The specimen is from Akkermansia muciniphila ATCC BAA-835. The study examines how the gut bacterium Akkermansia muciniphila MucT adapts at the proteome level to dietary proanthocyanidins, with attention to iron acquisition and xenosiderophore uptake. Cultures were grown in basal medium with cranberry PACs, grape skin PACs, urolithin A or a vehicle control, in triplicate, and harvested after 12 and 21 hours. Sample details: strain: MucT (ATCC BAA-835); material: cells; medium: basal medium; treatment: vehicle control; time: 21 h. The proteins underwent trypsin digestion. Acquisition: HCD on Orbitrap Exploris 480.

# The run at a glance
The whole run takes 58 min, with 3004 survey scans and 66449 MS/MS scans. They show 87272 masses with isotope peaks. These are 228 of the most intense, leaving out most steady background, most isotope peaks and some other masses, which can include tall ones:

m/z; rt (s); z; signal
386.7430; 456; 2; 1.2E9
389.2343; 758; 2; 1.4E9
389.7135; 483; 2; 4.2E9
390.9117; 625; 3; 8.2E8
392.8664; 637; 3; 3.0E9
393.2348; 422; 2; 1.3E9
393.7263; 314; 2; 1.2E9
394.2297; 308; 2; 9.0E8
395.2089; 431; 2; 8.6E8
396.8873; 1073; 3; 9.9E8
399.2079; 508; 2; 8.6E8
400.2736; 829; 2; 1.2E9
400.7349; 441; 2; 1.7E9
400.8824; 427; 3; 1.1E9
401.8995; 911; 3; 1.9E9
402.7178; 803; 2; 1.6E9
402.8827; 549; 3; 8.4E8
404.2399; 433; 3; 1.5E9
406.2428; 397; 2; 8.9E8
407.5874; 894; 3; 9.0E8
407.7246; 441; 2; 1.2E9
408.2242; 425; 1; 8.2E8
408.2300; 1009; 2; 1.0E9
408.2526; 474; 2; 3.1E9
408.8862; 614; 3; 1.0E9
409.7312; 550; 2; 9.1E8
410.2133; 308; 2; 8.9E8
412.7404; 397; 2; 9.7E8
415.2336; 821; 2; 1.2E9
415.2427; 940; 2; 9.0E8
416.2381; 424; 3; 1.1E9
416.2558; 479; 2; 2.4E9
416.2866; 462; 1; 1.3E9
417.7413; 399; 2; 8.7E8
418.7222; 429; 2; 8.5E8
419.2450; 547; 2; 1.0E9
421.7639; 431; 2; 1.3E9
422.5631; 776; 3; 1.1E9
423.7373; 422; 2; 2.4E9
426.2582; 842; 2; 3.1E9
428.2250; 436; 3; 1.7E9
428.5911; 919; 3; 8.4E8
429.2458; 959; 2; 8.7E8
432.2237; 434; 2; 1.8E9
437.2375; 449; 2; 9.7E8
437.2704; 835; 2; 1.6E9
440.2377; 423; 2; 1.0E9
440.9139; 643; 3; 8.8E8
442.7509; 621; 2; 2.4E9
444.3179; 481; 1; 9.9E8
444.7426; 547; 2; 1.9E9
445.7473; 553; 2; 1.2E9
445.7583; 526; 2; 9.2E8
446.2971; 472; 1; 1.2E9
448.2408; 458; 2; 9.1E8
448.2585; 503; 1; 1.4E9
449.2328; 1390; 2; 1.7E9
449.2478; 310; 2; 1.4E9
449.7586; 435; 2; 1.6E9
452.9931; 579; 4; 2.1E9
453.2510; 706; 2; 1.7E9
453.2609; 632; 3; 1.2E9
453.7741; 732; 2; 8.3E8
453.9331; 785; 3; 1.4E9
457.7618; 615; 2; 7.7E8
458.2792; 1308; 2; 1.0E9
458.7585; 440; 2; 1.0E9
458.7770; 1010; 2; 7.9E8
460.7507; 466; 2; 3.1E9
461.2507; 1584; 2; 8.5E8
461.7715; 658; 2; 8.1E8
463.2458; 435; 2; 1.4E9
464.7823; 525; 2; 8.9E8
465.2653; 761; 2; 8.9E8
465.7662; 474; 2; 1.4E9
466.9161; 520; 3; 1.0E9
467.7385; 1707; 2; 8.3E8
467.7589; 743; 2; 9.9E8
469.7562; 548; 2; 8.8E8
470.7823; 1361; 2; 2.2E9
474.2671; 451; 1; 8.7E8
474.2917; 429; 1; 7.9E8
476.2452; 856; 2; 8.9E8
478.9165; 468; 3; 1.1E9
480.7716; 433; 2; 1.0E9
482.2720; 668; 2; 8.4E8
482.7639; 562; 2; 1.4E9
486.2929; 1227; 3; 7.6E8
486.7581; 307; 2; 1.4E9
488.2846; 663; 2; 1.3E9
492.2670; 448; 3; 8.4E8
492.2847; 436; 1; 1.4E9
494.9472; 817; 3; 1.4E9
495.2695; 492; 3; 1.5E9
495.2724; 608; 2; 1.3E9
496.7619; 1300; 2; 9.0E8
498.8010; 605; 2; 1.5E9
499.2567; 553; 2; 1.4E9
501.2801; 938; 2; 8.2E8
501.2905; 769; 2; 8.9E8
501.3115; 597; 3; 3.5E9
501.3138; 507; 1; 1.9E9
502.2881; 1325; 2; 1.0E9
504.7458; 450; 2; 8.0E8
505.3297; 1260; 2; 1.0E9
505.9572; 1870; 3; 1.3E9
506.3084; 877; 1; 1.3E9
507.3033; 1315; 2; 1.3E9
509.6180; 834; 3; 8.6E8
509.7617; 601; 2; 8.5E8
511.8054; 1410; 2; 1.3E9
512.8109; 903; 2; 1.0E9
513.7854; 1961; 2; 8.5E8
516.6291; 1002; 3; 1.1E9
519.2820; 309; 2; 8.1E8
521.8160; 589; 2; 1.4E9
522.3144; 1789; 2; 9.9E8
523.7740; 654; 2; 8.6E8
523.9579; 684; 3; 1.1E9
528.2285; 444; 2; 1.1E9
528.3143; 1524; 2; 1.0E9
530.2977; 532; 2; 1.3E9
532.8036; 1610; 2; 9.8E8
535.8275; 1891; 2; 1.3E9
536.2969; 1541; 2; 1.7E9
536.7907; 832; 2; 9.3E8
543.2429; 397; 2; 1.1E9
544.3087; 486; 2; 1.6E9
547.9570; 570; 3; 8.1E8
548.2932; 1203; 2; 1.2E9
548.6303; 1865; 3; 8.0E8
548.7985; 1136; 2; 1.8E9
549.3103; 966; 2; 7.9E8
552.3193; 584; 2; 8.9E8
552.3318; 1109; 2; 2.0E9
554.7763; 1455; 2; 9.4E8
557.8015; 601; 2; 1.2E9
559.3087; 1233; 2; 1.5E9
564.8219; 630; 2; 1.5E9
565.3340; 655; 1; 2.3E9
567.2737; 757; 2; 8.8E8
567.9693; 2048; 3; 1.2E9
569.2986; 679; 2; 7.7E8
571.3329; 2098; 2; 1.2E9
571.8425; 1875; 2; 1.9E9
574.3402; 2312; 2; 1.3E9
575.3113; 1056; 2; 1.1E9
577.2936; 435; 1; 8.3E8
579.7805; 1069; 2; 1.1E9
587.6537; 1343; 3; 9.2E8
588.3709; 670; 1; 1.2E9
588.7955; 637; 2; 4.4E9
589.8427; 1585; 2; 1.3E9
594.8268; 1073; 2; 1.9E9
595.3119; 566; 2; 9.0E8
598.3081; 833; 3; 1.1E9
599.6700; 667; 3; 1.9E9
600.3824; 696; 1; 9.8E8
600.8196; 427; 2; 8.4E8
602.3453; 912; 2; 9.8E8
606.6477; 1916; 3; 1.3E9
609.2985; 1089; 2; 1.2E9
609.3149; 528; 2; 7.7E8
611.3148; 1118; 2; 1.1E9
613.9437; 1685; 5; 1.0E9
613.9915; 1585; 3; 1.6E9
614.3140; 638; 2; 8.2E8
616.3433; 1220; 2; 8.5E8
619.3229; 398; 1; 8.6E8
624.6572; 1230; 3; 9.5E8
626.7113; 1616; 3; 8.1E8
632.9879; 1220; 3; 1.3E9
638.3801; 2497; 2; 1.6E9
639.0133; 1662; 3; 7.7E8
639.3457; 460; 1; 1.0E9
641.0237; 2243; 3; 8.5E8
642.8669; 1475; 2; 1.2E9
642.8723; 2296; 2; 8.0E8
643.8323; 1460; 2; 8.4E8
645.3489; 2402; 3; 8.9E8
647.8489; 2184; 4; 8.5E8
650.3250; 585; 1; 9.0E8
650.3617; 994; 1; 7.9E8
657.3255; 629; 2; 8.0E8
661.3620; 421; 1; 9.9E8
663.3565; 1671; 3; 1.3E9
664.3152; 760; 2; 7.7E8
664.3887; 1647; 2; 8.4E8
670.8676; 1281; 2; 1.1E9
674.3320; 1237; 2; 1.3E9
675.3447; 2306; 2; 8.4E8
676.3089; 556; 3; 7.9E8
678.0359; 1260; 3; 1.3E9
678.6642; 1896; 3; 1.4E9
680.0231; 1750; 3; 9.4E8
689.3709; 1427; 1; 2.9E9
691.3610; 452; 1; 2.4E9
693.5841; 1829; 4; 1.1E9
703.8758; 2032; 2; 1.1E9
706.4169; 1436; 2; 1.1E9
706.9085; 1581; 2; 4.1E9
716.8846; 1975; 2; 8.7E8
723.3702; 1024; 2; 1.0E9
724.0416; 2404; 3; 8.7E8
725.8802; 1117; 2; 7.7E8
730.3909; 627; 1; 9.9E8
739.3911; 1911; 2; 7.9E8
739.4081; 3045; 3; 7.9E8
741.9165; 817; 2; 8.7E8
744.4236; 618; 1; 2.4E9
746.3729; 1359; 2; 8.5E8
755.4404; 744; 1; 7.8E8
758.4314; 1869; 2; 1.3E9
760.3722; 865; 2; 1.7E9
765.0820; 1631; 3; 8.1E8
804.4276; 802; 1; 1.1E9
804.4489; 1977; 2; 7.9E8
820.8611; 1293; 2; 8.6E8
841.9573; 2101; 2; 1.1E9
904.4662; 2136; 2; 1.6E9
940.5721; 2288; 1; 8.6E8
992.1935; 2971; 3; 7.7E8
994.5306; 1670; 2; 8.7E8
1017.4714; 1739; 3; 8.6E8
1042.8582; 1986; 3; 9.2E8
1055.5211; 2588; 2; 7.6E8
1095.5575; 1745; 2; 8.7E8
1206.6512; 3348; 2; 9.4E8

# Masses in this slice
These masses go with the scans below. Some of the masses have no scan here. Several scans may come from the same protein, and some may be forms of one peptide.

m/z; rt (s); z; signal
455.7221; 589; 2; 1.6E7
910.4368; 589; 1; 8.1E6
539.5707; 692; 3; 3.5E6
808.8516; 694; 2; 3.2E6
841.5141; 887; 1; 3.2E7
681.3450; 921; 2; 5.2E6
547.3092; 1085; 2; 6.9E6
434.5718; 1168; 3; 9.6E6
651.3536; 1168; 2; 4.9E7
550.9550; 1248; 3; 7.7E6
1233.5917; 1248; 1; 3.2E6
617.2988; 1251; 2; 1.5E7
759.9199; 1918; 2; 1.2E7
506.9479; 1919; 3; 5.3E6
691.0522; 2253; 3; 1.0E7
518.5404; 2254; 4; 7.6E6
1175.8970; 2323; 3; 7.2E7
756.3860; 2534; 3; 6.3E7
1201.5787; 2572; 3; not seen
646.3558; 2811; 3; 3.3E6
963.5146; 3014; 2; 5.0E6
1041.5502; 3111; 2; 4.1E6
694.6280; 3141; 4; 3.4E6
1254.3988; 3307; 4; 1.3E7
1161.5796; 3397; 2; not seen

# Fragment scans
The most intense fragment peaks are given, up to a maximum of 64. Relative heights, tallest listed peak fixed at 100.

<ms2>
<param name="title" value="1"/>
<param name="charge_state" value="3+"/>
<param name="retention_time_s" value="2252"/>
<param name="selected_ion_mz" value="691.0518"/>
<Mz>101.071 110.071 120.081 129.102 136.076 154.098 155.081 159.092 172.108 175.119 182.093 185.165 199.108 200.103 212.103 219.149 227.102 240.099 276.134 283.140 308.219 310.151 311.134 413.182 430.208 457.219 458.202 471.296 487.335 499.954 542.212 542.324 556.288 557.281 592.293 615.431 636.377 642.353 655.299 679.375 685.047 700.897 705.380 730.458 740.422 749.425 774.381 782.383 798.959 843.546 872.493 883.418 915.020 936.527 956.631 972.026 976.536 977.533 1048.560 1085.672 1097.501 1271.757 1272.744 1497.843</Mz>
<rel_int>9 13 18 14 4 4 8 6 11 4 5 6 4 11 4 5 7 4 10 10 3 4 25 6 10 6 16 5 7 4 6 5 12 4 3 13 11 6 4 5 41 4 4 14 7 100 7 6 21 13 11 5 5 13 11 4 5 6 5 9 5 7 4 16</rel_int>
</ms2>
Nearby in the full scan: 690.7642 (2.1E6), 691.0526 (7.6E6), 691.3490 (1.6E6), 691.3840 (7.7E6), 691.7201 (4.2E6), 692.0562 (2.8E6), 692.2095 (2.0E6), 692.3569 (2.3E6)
Top hit: QAGAFVPEWELLDKAIRK, probability 99%
From: 2-dehydropantoate 2-reductase (Amuc_1859, B2UN62)
Peak identities: {"y_12++": 749.43, "prec-H2O+++": 685.05, "b_4-NH3": 311.13, "y_13++": 798.96, "immonium F": 120.08, "y_12": 1497.84, "b_5-NH3": 458.20, "y_1-H2O": 129.10, "y_6": 730.46, "y_5": 615.43, "y_16++": 936.53, "y_7": 843.55, "b_6-H2O": 556.29, "y_10++": 636.38, "y_14++": 872.49, "b_2": 200.10, "a_2": 172.11, "y_8": 956.63, "internal GAF": 276.13, "a_1": 101.07, "y_9": 1085.67, "y_10": 1271.76, "internal PE": 227.10, "y_12-H2O++": 740.42, "y_4": 487.34, "immonium W": 159.09, "internal PEW": 413.18, "b_5-H2O": 457.22, "b_8-H2O": 782.38, "b_10-H2O": 1097.50, "b_2-H2O": 182.09, "y_11++": 700.90, "internal PE-CO": 199.11, "b_4-H2O": 310.15, "b_3-NH3": 240.10, "y_5++": 308.22}

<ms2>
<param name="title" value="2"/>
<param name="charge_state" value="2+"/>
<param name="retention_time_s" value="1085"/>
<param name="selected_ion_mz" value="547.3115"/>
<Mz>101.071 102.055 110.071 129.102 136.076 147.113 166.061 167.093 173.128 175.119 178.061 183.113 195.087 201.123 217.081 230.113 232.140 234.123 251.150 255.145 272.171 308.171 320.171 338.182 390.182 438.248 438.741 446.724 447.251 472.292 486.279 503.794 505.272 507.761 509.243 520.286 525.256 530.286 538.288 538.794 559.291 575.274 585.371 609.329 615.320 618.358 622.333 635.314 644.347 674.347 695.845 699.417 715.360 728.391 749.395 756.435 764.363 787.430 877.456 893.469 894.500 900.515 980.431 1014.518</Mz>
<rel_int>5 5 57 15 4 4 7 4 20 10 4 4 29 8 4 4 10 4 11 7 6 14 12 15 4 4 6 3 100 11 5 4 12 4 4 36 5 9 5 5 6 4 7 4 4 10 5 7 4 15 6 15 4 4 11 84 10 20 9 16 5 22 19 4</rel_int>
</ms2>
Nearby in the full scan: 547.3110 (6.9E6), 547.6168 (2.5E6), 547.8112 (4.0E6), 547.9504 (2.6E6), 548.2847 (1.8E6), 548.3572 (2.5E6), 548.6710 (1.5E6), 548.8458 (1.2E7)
Top hit: SLHGNISLPR, probability 99%
From: 2-dehydropantoate 2-reductase (Amuc_1859, B2UN62)
Peak identities: {"y_8++": 447.25, "y_7": 756.44, "immonium H": 110.07, "internal HG": 195.09, "a_2": 173.13, "y_6": 699.42, "b_3": 338.18, "internal LHG": 308.17, "b_3-H2O": 320.17, "y_4": 472.29, "y_1": 175.12, "b_2": 201.12, "y_5": 585.37, "y_2-NH3": 255.15, "y_2": 272.17, "y_8-NH3++": 438.74, "prec-NH3++": 538.79, "b_6": 622.33, "internal HG-CO": 167.09, "b_5": 509.24, "y_8-H2O++": 438.25, "y_9++": 503.79, "b_2-H2O": 183.11}
Probable second peptide in the scan: IHTQFHQMLTATGR (3+), giving y_2 232.14, b_2 251.15, y_5 505.27, y_6 618.36, y_7 749.40, y_8 877.46, y_9 1014.52

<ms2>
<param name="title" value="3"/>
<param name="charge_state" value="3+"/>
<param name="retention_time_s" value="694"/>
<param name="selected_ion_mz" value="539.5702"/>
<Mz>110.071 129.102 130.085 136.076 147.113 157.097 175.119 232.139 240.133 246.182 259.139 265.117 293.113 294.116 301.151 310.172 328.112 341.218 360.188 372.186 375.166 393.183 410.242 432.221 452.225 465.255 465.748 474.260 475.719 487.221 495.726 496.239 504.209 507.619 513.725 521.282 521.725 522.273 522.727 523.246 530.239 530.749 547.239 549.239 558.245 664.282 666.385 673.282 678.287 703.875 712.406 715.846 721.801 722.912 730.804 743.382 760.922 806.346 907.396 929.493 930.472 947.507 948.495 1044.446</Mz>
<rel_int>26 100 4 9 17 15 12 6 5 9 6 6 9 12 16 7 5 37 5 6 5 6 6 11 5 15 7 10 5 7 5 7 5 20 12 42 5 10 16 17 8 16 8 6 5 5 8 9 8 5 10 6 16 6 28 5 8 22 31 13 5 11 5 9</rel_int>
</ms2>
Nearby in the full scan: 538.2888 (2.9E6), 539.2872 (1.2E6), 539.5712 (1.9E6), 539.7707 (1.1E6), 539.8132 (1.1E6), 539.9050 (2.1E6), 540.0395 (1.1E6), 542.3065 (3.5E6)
Top hit: GVDTEAHTGAMDAEGR, probability 99%
From: DNA protecting protein DprA (Amuc_0443, B2UNG9)
Peak identities: {"a_2": 129.10, "y_9": 907.40, "y_14++": 730.80, "immonium H": 110.07, "y_8": 806.35, "b_15++": 721.80, "y_10++": 522.73, "b_2": 157.10, "y_1": 175.12, "y_10-H2O++": 513.73, "y_4": 432.22, "y_10": 1044.45, "y_13++": 673.28, "y_6": 678.29, "y_5": 547.24, "y_2": 232.14, "y_5-H2O++": 265.12, "y_11-H2O++": 549.24, "y_7++": 375.17, "y_11++": 558.25, "y_13-H2O++": 664.28}

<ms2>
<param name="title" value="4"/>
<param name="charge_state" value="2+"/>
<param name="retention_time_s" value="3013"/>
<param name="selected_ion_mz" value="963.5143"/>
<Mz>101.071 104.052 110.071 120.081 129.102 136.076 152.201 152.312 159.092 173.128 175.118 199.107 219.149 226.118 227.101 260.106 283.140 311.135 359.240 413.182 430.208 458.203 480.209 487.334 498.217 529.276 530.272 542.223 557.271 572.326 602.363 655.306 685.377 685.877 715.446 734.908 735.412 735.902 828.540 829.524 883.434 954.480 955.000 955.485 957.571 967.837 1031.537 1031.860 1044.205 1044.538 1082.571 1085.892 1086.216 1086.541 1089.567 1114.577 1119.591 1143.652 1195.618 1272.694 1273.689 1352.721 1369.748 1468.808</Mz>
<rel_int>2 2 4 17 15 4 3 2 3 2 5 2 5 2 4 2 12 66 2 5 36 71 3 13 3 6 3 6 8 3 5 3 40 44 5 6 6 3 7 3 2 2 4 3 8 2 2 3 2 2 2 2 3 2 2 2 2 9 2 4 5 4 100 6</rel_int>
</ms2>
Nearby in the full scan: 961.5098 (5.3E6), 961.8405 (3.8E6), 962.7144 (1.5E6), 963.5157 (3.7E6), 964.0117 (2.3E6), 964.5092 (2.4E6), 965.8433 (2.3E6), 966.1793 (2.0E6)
Top hit: (-17.03)-QAGAFVPEWELLDKAIR, probability 99%
From: 2-dehydropantoate 2-reductase (Amuc_1859, B2UN62)
Peak identities: {"y_11": 1369.75, "b_5": 458.20, "b_4": 311.14, "y_11++ M+1": 685.88, "y_11++": 685.38, "a_5": 430.21, "immonium F": 120.08, "y_4": 487.33, "a_4": 283.14, "y_9": 1143.65, "b_6": 557.27, "y_8": 957.57, "y_12++ M+1": 735.41, "y_12++": 734.91, "y_12": 1468.81, "internal PEWE": 542.22, "a_6": 529.28, "y_5": 602.36, "internal PEW": 413.18, "y_1": 175.12, "y_6": 715.45, "y_10 M+1": 1273.69, "prec-NH3++": 955.00, "y_11-NH3": 1352.72, "y_10": 1272.69, "internal PE": 227.10, "internal PEWEL": 655.31, "immonium W": 159.09, "y_9++": 572.33, "immonium Q": 101.07, "y_3": 359.24, "internal PE-CO": 199.11}

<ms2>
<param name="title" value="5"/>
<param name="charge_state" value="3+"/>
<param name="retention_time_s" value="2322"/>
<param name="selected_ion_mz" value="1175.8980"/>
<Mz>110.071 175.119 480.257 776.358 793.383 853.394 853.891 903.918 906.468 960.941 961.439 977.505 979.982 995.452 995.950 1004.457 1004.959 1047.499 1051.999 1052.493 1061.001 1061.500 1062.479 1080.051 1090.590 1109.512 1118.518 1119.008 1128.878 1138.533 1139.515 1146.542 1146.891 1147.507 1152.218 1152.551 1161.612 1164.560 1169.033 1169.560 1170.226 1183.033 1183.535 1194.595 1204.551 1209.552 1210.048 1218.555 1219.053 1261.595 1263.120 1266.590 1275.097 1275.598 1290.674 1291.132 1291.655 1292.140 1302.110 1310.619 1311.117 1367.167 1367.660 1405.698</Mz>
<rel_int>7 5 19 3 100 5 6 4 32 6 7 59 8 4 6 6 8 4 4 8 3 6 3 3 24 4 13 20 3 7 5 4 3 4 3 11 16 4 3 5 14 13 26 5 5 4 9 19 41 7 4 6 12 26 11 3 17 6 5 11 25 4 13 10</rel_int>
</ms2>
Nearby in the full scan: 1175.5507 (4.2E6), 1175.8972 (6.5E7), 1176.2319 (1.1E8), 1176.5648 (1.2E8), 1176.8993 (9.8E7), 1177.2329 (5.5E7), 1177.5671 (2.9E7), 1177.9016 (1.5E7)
Top hit: unknown

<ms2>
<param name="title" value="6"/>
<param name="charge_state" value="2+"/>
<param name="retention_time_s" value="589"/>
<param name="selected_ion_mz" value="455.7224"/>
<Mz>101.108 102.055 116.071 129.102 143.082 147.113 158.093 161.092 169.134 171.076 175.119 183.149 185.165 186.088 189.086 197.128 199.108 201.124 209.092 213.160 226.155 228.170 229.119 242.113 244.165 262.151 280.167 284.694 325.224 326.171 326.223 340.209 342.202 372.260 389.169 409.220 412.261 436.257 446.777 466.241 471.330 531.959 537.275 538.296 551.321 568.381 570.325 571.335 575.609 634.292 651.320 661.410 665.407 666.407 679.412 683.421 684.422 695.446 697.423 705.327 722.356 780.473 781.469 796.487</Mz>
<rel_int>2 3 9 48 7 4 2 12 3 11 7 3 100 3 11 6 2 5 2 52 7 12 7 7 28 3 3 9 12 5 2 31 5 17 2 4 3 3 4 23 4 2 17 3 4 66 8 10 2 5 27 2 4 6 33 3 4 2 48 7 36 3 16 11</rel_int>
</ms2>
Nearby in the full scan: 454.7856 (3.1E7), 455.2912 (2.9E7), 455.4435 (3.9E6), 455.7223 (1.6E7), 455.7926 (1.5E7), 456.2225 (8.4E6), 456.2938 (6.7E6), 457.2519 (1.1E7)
Top hit: STANAGFSR, probability 99%
From: 2-dehydropantoate 2-reductase (Amuc_1859, B2UN62)
Peak identities: {"y_7": 722.36, "y_6": 651.32, "y_4": 466.24, "y_5": 537.28, "a_2": 161.09, "b_2-H2O": 171.08, "b_2": 189.09, "y_7-NH3": 705.33, "b_3-H2O": 242.11, "y_1": 175.12, "y_6-NH3": 634.29, "y_3": 409.22, "y_2": 262.15, "y_1-NH3": 158.09}

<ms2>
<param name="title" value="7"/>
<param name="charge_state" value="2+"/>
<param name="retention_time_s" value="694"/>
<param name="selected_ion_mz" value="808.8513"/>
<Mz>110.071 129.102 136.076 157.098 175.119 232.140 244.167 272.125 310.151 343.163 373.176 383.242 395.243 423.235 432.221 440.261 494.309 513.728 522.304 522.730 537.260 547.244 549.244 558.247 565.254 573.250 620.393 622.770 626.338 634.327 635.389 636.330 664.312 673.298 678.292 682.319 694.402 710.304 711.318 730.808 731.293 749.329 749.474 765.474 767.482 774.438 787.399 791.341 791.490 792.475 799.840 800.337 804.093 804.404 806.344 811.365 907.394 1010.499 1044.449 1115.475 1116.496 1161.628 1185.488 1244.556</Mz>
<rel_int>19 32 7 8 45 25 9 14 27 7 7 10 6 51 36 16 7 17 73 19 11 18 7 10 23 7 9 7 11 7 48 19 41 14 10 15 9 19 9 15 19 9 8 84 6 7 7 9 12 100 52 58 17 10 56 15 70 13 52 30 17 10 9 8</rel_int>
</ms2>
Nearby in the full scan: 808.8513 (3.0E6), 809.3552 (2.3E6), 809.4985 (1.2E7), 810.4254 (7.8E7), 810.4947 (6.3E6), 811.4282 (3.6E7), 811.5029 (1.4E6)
The same neutral mass as scan 3, in a different charge state and at about the same time. The peaks in common include that scan's y_6, y_8, y_9, y_10, y_10++, y_11++, y_13++ and y_14++.
Top hit: GVDTEAHTGAMDAEGR, probability 99%
From: DNA protecting protein DprA (Amuc_0443, B2UNG9)
Peak identities: {"y_9": 907.39, "prec-NH3++": 800.34, "y_8": 806.34, "prec-H2O++": 799.84, "y_10": 1044.45, "y_1": 175.12, "y_4": 432.22, "a_2": 129.10, "y_11": 1115.48, "internal AHT": 310.15, "y_2": 232.14, "immonium H": 110.07, "y_10++": 522.73, "b_7": 710.30, "y_5": 547.24, "y_10-H2O++": 513.73, "a_7": 682.32, "y_14++": 730.81, "b_8": 811.37, "y_13++": 673.30, "b_3": 272.13, "y_11++": 558.25, "y_6": 678.29, "y_7": 749.33, "b_12": 1185.49, "b_2": 157.10, "y_12": 1244.56, "b_6": 573.25, "y_12++": 622.77, "y_11-H2O++": 549.24, "b_4": 373.18}

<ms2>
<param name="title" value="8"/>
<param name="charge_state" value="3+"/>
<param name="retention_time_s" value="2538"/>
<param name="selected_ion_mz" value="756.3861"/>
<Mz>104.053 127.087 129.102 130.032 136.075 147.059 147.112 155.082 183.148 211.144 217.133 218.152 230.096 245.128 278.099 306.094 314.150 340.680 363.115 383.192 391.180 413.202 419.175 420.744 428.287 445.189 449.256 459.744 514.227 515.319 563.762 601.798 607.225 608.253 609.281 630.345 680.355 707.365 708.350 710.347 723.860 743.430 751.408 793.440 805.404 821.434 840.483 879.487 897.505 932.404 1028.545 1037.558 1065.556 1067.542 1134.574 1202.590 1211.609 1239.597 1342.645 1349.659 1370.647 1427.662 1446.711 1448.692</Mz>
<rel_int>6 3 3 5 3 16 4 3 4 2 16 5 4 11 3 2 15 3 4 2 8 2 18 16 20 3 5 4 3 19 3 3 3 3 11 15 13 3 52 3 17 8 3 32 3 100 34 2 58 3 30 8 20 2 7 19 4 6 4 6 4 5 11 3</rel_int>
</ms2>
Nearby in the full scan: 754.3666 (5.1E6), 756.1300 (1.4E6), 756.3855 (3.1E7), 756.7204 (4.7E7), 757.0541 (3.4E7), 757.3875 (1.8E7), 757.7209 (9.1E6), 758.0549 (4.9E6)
Top hit: unassigned

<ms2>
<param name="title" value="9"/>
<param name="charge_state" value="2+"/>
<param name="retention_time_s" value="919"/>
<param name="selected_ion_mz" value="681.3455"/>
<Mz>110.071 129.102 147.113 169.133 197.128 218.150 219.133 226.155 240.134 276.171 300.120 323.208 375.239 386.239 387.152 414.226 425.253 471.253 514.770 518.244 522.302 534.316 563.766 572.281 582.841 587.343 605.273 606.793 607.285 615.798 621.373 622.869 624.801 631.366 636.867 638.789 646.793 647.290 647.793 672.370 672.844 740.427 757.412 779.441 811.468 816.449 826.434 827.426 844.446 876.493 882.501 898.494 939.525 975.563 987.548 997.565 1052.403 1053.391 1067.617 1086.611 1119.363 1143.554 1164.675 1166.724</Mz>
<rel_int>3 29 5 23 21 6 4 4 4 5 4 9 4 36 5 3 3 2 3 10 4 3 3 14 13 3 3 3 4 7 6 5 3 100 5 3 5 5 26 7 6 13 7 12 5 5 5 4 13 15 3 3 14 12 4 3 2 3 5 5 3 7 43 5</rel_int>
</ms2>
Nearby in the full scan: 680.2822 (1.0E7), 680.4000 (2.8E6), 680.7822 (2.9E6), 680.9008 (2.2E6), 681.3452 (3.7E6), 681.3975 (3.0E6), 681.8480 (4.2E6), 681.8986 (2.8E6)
Top hit: KRLNMNSPSDSI, probability 99%
From: 2-dehydropantoate 2-reductase (Amuc_1859, B2UN62)
Peak identities: {"b_10++": 572.28, "b_7": 844.45, "y_5": 518.24, "b_6": 757.41, "b_11++": 615.80, "b_10": 1143.55, "b_7-H2O": 826.43, "a_7": 816.45, "y_2": 219.13, "b_11-NH3++": 607.29, "b_11-H2O++": 606.79, "y_6": 605.27, "b_10-NH3++": 563.77, "b_9++": 514.77, "b_8++": 471.25}

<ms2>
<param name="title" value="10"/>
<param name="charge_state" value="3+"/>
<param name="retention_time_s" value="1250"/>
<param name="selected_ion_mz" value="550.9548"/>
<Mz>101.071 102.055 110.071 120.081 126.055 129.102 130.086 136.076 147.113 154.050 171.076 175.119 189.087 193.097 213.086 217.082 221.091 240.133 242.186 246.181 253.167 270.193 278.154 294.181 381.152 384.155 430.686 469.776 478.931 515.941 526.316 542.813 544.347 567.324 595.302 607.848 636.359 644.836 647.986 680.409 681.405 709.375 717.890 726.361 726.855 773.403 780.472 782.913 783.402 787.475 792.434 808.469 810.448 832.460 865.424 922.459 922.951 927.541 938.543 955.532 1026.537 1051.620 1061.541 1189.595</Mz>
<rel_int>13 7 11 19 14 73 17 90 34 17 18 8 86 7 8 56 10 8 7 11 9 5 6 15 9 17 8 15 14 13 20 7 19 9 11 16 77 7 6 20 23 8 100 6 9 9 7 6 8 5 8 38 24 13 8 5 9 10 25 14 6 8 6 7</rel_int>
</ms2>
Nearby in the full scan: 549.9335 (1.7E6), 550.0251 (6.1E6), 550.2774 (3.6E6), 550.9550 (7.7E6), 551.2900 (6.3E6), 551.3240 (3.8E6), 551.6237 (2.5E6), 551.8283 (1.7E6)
Top hit: SEYGYLKEHGLQVK, probability 99%
From: 2-dehydropantoate 2-reductase (Amuc_1859, B2UN62)
Peak identities: {"y_12++": 717.89, "immonium Y": 136.08, "a_2": 189.09, "y_11++": 636.36, "y_1-H2O": 129.10, "b_2": 217.08, "y_1": 147.11, "y_8": 938.54, "y_7": 810.45, "y_6": 681.41, "y_9++": 526.32, "y_5": 544.35, "internal YGY": 384.16, "y_1-NH3": 130.09, "y_10++": 607.85, "y_8++": 469.78, "y_12+++": 478.93, "immonium Q": 101.07, "immonium H": 110.07, "y_2": 246.18, "internal YG": 221.09, "y_13-H2O++": 773.40, "y_7-H2O": 792.43, "y_9": 1051.62, "y_12-NH3++": 709.38, "internal LK": 242.19, "immonium E": 102.06, "internal YG-CO": 193.10}
Probable second peptide in the scan: LRPEALQFK (2+), giving b_2 270.19, y_2 294.18, b_5 567.32, b_6 680.41, b_7 808.47, y_7 832.46, b_8 955.53

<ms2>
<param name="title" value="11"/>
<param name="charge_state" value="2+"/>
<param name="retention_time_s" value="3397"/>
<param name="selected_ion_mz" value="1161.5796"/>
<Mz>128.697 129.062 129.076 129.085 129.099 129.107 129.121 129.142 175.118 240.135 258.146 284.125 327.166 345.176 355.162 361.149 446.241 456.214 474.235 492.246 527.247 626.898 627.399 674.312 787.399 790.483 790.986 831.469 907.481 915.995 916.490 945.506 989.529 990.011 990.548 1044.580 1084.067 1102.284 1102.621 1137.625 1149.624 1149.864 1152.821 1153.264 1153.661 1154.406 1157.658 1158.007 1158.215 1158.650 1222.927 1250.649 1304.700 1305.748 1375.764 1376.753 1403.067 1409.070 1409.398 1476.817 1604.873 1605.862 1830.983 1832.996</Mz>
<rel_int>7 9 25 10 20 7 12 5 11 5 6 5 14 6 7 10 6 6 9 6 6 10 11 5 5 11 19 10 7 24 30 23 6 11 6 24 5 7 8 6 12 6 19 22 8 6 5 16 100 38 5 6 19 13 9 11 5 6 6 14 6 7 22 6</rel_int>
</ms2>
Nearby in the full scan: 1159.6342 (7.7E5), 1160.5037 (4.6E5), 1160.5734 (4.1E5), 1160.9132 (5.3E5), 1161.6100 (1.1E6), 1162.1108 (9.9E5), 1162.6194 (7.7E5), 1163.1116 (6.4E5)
Top hit: no peptide assigned
Part of the spectrum fits: SGISFPEGATAFLVNGNSSLVVR (2+), giving y_1 175.12, b_3 258.15, b_4 345.18, b_5 492.25, y_8 831.47, y_9 945.51, y_10 1044.58, y_11 1157.66, y_13 1375.76, y_14 1476.82, y_16 1604.87, y_18 1830.98

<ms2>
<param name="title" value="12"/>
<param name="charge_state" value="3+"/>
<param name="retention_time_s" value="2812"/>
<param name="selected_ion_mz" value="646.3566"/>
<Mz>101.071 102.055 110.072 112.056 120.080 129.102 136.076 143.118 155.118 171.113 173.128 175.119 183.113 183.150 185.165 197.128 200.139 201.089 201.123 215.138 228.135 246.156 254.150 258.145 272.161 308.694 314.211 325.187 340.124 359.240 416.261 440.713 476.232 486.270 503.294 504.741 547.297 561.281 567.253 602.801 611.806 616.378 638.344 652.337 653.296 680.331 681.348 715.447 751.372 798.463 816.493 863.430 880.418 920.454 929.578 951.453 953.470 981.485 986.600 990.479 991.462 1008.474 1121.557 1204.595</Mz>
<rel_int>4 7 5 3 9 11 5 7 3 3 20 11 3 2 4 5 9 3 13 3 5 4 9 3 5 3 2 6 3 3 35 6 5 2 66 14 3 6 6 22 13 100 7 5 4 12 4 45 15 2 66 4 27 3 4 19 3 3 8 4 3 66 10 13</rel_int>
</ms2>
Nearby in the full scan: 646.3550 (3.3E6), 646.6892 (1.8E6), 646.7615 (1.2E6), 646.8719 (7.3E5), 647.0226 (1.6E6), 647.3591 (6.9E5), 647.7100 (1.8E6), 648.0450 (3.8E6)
Top hit: NISHDLAEAGITVISGLAR, probability 99%
From: DNA protecting protein DprA (Amuc_0443, B2UNG9)
Peak identities: {"y_6": 616.38, "b_10": 1008.47, "y_8": 816.49, "y_5": 503.29, "y_7": 715.45, "y_4": 416.26, "b_8": 880.42, "b_12-H2O++": 602.80, "internal IS-CO": 173.13, "b_9": 951.45, "b_7": 751.37, "b_10++": 504.74, "b_12++": 611.81, "internal IS": 201.12, "b_12-H2O": 1204.60, "b_6": 680.33, "y_1": 175.12, "b_11": 1121.56, "internal GIT-H2O": 254.15, "a_2": 200.14, "y_10": 986.60, "immonium E": 102.06, "internal GI-CO": 143.12, "b_8++": 440.71, "b_5": 567.25, "b_11++": 561.28, "immonium H": 110.07, "b_13-H2O++": 652.34, "b_9++": 476.23, "b_2": 228.14, "internal IT-H2O": 197.13, "internal GIT": 272.16, "y_2": 246.16, "y_9": 929.58, "internal GI": 171.11, "internal IT": 215.14, "y_3": 359.24, "y_6++": 308.69, "internal SHD": 340.12, "internal ISG": 258.15, "internal AE": 201.09, "internal IS-H2O": 183.11, "y_5-NH3": 486.27}

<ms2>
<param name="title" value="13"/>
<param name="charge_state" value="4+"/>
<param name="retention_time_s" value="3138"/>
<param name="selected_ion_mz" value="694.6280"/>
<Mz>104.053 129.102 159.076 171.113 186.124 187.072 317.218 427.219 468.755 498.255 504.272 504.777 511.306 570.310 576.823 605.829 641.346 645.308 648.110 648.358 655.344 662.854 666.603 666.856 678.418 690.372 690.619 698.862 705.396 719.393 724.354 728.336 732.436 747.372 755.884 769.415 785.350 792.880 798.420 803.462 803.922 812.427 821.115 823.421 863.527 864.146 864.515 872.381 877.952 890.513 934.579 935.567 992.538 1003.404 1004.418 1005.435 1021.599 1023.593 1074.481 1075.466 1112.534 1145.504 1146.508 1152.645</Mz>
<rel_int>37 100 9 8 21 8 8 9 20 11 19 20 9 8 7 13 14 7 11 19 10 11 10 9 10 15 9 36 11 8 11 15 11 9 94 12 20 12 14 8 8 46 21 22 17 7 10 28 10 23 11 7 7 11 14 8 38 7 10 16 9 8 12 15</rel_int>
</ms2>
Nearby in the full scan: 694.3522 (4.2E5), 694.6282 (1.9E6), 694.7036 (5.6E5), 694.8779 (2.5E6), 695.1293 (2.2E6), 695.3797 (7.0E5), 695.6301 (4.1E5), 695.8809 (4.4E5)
Top hit: unknown

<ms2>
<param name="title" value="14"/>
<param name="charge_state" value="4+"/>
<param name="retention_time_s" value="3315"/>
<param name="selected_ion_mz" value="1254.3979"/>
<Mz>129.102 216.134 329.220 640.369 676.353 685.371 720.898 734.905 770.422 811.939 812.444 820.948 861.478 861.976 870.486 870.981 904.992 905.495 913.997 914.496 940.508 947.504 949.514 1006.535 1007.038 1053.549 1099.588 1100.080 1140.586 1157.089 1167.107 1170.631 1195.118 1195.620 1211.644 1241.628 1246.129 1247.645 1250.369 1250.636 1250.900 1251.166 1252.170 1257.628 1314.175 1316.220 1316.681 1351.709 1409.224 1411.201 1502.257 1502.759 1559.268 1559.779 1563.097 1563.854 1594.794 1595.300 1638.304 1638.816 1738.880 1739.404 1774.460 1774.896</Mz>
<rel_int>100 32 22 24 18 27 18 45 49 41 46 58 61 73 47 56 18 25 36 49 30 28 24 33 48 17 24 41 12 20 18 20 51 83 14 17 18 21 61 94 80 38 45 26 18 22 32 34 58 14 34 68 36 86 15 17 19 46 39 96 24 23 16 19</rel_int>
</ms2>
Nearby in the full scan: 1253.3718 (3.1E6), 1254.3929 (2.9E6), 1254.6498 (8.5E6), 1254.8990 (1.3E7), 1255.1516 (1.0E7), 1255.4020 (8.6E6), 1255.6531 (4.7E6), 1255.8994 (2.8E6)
Top hit: none found

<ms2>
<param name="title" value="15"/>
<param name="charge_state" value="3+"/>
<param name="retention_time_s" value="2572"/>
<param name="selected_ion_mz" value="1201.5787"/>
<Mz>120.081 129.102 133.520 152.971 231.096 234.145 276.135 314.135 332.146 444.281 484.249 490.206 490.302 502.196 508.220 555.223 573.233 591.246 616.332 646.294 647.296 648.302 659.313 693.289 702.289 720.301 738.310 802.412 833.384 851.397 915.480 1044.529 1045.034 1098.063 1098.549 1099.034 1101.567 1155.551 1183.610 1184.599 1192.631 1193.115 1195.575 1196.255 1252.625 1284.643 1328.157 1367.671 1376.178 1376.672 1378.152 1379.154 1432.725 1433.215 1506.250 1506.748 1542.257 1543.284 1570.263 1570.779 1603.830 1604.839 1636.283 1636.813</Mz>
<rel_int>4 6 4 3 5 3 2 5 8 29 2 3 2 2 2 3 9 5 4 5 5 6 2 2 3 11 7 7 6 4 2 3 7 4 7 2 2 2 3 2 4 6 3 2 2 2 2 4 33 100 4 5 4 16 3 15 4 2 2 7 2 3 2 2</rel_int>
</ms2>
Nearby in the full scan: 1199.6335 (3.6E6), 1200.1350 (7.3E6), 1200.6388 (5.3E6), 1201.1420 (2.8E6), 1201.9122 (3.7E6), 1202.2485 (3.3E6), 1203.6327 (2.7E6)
Top hit: TETMGAFIPSSAVDYN(+0.98)EGRPVEYTAIWGDPLSK, probability 35%
From: 2-dehydropantoate 2-reductase (Amuc_1859, B2UN62), if the peptide is right
Peak identities: {"y_25++": 1376.67, "y_4": 444.28, "y_26++": 1433.22, "y_27++": 1506.75, "b_7-H2O": 720.30, "b_6-H2O": 573.23, "b_3": 332.15, "y_29++": 1570.78, "b_7": 738.31, "y_7": 802.41, "y_19++": 1098.55, "y_1-H2O": 129.10, "b_8-H2O": 833.38, "b_2": 231.10, "b_3-H2O": 314.14, "b_6": 591.25, "y_6": 616.33, "y_25-H2O++": 1367.67, "b_8": 851.40, "y_28++": 1542.26, "immonium F": 120.08, "prec-H2O+++": 1195.58, "y_2": 234.15, "b_5-H2O": 502.20, "internal GAF": 276.14, "y_30++": 1636.28, "y_8": 915.48, "y_24++": 1328.16}

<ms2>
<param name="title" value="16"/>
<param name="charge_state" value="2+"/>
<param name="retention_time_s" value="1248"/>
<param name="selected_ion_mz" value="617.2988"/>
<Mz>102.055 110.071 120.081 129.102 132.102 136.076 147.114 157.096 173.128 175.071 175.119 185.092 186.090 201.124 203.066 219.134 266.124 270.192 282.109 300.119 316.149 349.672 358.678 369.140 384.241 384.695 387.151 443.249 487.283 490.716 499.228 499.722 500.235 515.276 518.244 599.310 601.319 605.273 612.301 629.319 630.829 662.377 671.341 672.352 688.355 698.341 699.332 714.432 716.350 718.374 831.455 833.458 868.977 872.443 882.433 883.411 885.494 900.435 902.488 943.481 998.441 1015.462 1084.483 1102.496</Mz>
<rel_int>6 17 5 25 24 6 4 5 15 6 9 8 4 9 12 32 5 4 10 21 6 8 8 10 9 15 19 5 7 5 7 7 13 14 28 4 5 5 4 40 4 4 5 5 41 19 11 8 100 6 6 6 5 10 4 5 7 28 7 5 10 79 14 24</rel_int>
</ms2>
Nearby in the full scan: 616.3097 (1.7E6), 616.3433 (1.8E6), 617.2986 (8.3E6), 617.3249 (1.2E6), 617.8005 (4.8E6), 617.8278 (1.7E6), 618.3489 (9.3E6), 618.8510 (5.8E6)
Against scan 9, this peptide measures about 128.09 Da lighter. Shared peaks include that scan's y_2, y_5 and y_6. Shifted by that mass: that scan's b_6 to 629.32 (b_5 here), b_7 to 716.35 (b_6 here), b_10 to 1015.46 (b_9 here).
Top hit: RLNMNSPSDSI, probability 99%
From: 2-dehydropantoate 2-reductase (Amuc_1859, B2UN62)
Peak identities: {"b_6": 716.35, "b_9": 1015.46, "a_6": 688.36, "b_5": 629.32, "y_2": 219.13, "b_8": 900.44, "y_5": 518.24, "b_10": 1102.50, "y_1": 132.10, "internal PSD": 300.12, "internal SPSD": 387.15, "b_6-H2O": 698.34, "b_10-H2O": 1084.48, "b_4": 515.28, "y_5-H2O": 500.24, "internal SD": 203.07, "a_8": 872.44, "internal PSD-H2O": 282.11, "b_9-NH3": 998.44, "y_2-H2O": 201.12, "b_6-H2O++": 349.67, "b_6++": 358.68, "internal SP": 185.09, "b_9-H2O++": 499.23, "b_9-NH3++": 499.72, "a_4": 487.28, "y_3-H2O": 316.15, "internal SD-CO": 175.07, "internal SP-CO": 157.10, "b_8-NH3": 883.41, "a_5": 601.32, "y_6": 605.27, "b_8-H2O": 882.43, "b_2": 270.19}

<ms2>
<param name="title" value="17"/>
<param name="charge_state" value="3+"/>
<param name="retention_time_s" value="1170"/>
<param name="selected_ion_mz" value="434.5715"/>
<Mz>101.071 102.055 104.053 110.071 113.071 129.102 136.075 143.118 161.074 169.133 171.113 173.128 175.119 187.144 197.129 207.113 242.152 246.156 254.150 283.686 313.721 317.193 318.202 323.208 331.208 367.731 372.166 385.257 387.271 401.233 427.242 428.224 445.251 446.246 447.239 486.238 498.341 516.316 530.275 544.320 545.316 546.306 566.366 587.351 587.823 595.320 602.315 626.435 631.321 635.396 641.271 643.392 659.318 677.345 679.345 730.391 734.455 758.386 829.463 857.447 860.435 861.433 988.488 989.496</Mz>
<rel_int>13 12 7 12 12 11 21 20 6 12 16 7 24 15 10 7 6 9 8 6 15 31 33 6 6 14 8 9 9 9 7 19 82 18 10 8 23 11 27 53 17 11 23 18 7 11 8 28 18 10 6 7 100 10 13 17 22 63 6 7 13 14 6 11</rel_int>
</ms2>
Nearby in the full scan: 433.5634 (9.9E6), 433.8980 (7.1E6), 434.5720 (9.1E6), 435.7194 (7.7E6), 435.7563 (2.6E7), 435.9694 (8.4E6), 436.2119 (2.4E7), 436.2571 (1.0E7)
Top hit: RIMEEVVQAAR, probability 99%
From: 2-dehydropantoate 2-reductase (Amuc_1859, B2UN62)
Peak identities: {"b_5": 659.32, "y_4": 445.25, "b_6": 758.39, "y_5": 544.32, "y_3": 317.19, "b_4": 530.28, "y_1": 175.12, "y_4-NH3": 428.22, "a_5": 631.32, "a_6": 730.39, "immonium Q": 101.07, "immonium E": 102.06, "b_3": 401.23, "y_2": 246.16, "immonium M": 104.05, "b_7": 857.45, "y_6": 643.39, "y_4-H2O": 427.24, "a_7": 829.46}

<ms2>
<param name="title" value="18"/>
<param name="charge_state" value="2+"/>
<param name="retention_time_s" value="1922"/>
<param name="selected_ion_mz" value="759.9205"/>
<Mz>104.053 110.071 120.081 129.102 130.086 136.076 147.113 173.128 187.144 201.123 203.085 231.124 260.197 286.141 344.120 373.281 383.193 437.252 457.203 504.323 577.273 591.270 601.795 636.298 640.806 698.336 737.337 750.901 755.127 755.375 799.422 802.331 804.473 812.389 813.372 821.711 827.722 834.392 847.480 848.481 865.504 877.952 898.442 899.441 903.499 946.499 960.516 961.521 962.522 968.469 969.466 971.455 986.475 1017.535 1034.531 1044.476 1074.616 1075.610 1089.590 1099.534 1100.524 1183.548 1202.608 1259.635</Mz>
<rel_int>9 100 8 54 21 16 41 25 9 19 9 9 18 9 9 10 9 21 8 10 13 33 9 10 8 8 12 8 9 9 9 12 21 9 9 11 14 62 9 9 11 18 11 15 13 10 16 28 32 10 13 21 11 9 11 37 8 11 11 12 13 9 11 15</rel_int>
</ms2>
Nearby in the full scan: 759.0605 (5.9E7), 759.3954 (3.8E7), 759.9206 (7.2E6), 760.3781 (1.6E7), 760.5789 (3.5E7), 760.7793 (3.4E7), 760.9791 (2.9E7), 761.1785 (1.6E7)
Top hit: ARELSELFANAGIK, probability 99%
From: 2-dehydropantoate 2-reductase (Amuc_1859, B2UN62)
Peak identities: {"y_1-H2O": 129.10, "y_1": 147.11, "y_9": 962.52, "y_1-NH3": 130.09, "y_2": 260.20, "b_12": 1259.64, "b_11": 1202.61, "b_8": 946.50, "b_9": 1017.54, "b_7": 799.42, "immonium F": 120.08}
Probable second peptide in the scan: TWNREDLEHVTLEQALKHPTWSMGR (4+), giving y_6 737.34, y_7 834.39, y_8 971.46, b_8 1044.48

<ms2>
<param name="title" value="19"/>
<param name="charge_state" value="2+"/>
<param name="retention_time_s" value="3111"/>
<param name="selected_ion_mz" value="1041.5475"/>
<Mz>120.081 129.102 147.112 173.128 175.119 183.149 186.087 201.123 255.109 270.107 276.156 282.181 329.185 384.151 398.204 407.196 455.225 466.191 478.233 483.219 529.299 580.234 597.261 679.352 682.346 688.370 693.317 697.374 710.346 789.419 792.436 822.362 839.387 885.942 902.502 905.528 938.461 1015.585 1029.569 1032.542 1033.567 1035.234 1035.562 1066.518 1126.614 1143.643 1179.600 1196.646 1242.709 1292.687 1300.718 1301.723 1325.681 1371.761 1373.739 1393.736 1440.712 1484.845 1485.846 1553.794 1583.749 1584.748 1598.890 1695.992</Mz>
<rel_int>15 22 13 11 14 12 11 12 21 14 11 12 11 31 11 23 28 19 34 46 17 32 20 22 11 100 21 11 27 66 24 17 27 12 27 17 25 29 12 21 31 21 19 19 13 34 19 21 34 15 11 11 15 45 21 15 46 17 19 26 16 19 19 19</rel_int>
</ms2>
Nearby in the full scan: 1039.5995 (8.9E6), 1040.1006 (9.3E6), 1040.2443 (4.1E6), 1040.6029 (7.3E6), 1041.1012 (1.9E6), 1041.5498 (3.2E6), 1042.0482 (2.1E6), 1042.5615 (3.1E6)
Top hit: SLSQLIDEYQIINNLYR, probability 98%
From: Citrate transporter (Amuc_0766, B2UQ66)
Peak identities: {"y_11": 1440.71, "y_12": 1553.79, "y_6": 792.44, "y_5": 679.35, "y_9": 1196.65, "prec-H2O++": 1032.54, "y_7": 905.53, "b_5": 529.30, "y_10": 1325.68, "y_1": 175.12, "b_2": 201.12, "b_4-H2O": 398.20, "a_2": 173.13, "internal LSQ": 329.19}

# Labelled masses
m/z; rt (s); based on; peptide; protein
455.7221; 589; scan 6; STANAGFSR; 2-dehydropantoate 2-reductase (B2UN62)
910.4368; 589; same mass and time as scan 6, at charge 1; STANAGFSR; 2-dehydropantoate 2-reductase (B2UN62)
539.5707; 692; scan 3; GVDTEAHTGAMDAEGR; DNA protecting protein DprA (B2UNG9)
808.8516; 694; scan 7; GVDTEAHTGAMDAEGR; DNA protecting protein DprA (B2UNG9)
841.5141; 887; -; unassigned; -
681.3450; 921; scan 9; KRLNMNSPSDSI; 2-dehydropantoate 2-reductase (B2UN62)
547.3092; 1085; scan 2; SLHGNISLPR; 2-dehydropantoate 2-reductase (B2UN62)
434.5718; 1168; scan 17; RIMEEVVQAAR; 2-dehydropantoate 2-reductase (B2UN62)
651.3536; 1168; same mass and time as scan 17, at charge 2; RIMEEVVQAAR; 2-dehydropantoate 2-reductase (B2UN62)
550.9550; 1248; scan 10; SEYGYLKEHGLQVK; 2-dehydropantoate 2-reductase (B2UN62)
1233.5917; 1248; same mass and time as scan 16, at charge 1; RLNMNSPSDSI; 2-dehydropantoate 2-reductase (B2UN62)
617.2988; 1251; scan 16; RLNMNSPSDSI; 2-dehydropantoate 2-reductase (B2UN62)
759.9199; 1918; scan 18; ARELSELFANAGIK; 2-dehydropantoate 2-reductase (B2UN62)
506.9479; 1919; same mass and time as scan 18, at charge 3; ARELSELFANAGIK; 2-dehydropantoate 2-reductase (B2UN62)
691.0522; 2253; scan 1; QAGAFVPEWELLDKAIRK; 2-dehydropantoate 2-reductase (B2UN62)
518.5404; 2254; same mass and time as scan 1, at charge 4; QAGAFVPEWELLDKAIRK; 2-dehydropantoate 2-reductase (B2UN62)
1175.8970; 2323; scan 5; unassigned; -
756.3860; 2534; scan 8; unassigned; -
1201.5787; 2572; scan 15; TETMGAFIPSSAVDYN(+0.98)EGRPVEYTAIWGDPLSK (only a guess); 2-dehydropantoate 2-reductase (B2UN62), if the peptide is right
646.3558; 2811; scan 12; NISHDLAEAGITVISGLAR; DNA protecting protein DprA (B2UNG9)
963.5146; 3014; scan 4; (-17.03)-QAGAFVPEWELLDKAIR; 2-dehydropantoate 2-reductase (B2UN62)
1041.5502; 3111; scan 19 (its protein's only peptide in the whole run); SLSQLIDEYQIINNLYR; Citrate transporter (B2UQ66) (rests on one peptide)
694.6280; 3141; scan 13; unassigned; -
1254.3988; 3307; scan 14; unassigned; -
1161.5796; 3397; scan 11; unassigned; -

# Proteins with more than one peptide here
- Scans 1, 2, 4, 6, 9, 10, 16, 17 and 18: 9 peptides of 2-dehydropantoate 2-reductase (Amuc_1859, B2UN62). These scans cover residues 32-55, 77-85, 159-172, 220-230 and 283-311 of its 311 residues. Scan 15 may belong here too.
- Scans 3, 7 and 12: 2 peptides of DNA protecting protein DprA (Amuc_0443, B2UNG9). These scans cover residues 134-168 of its 375 residues.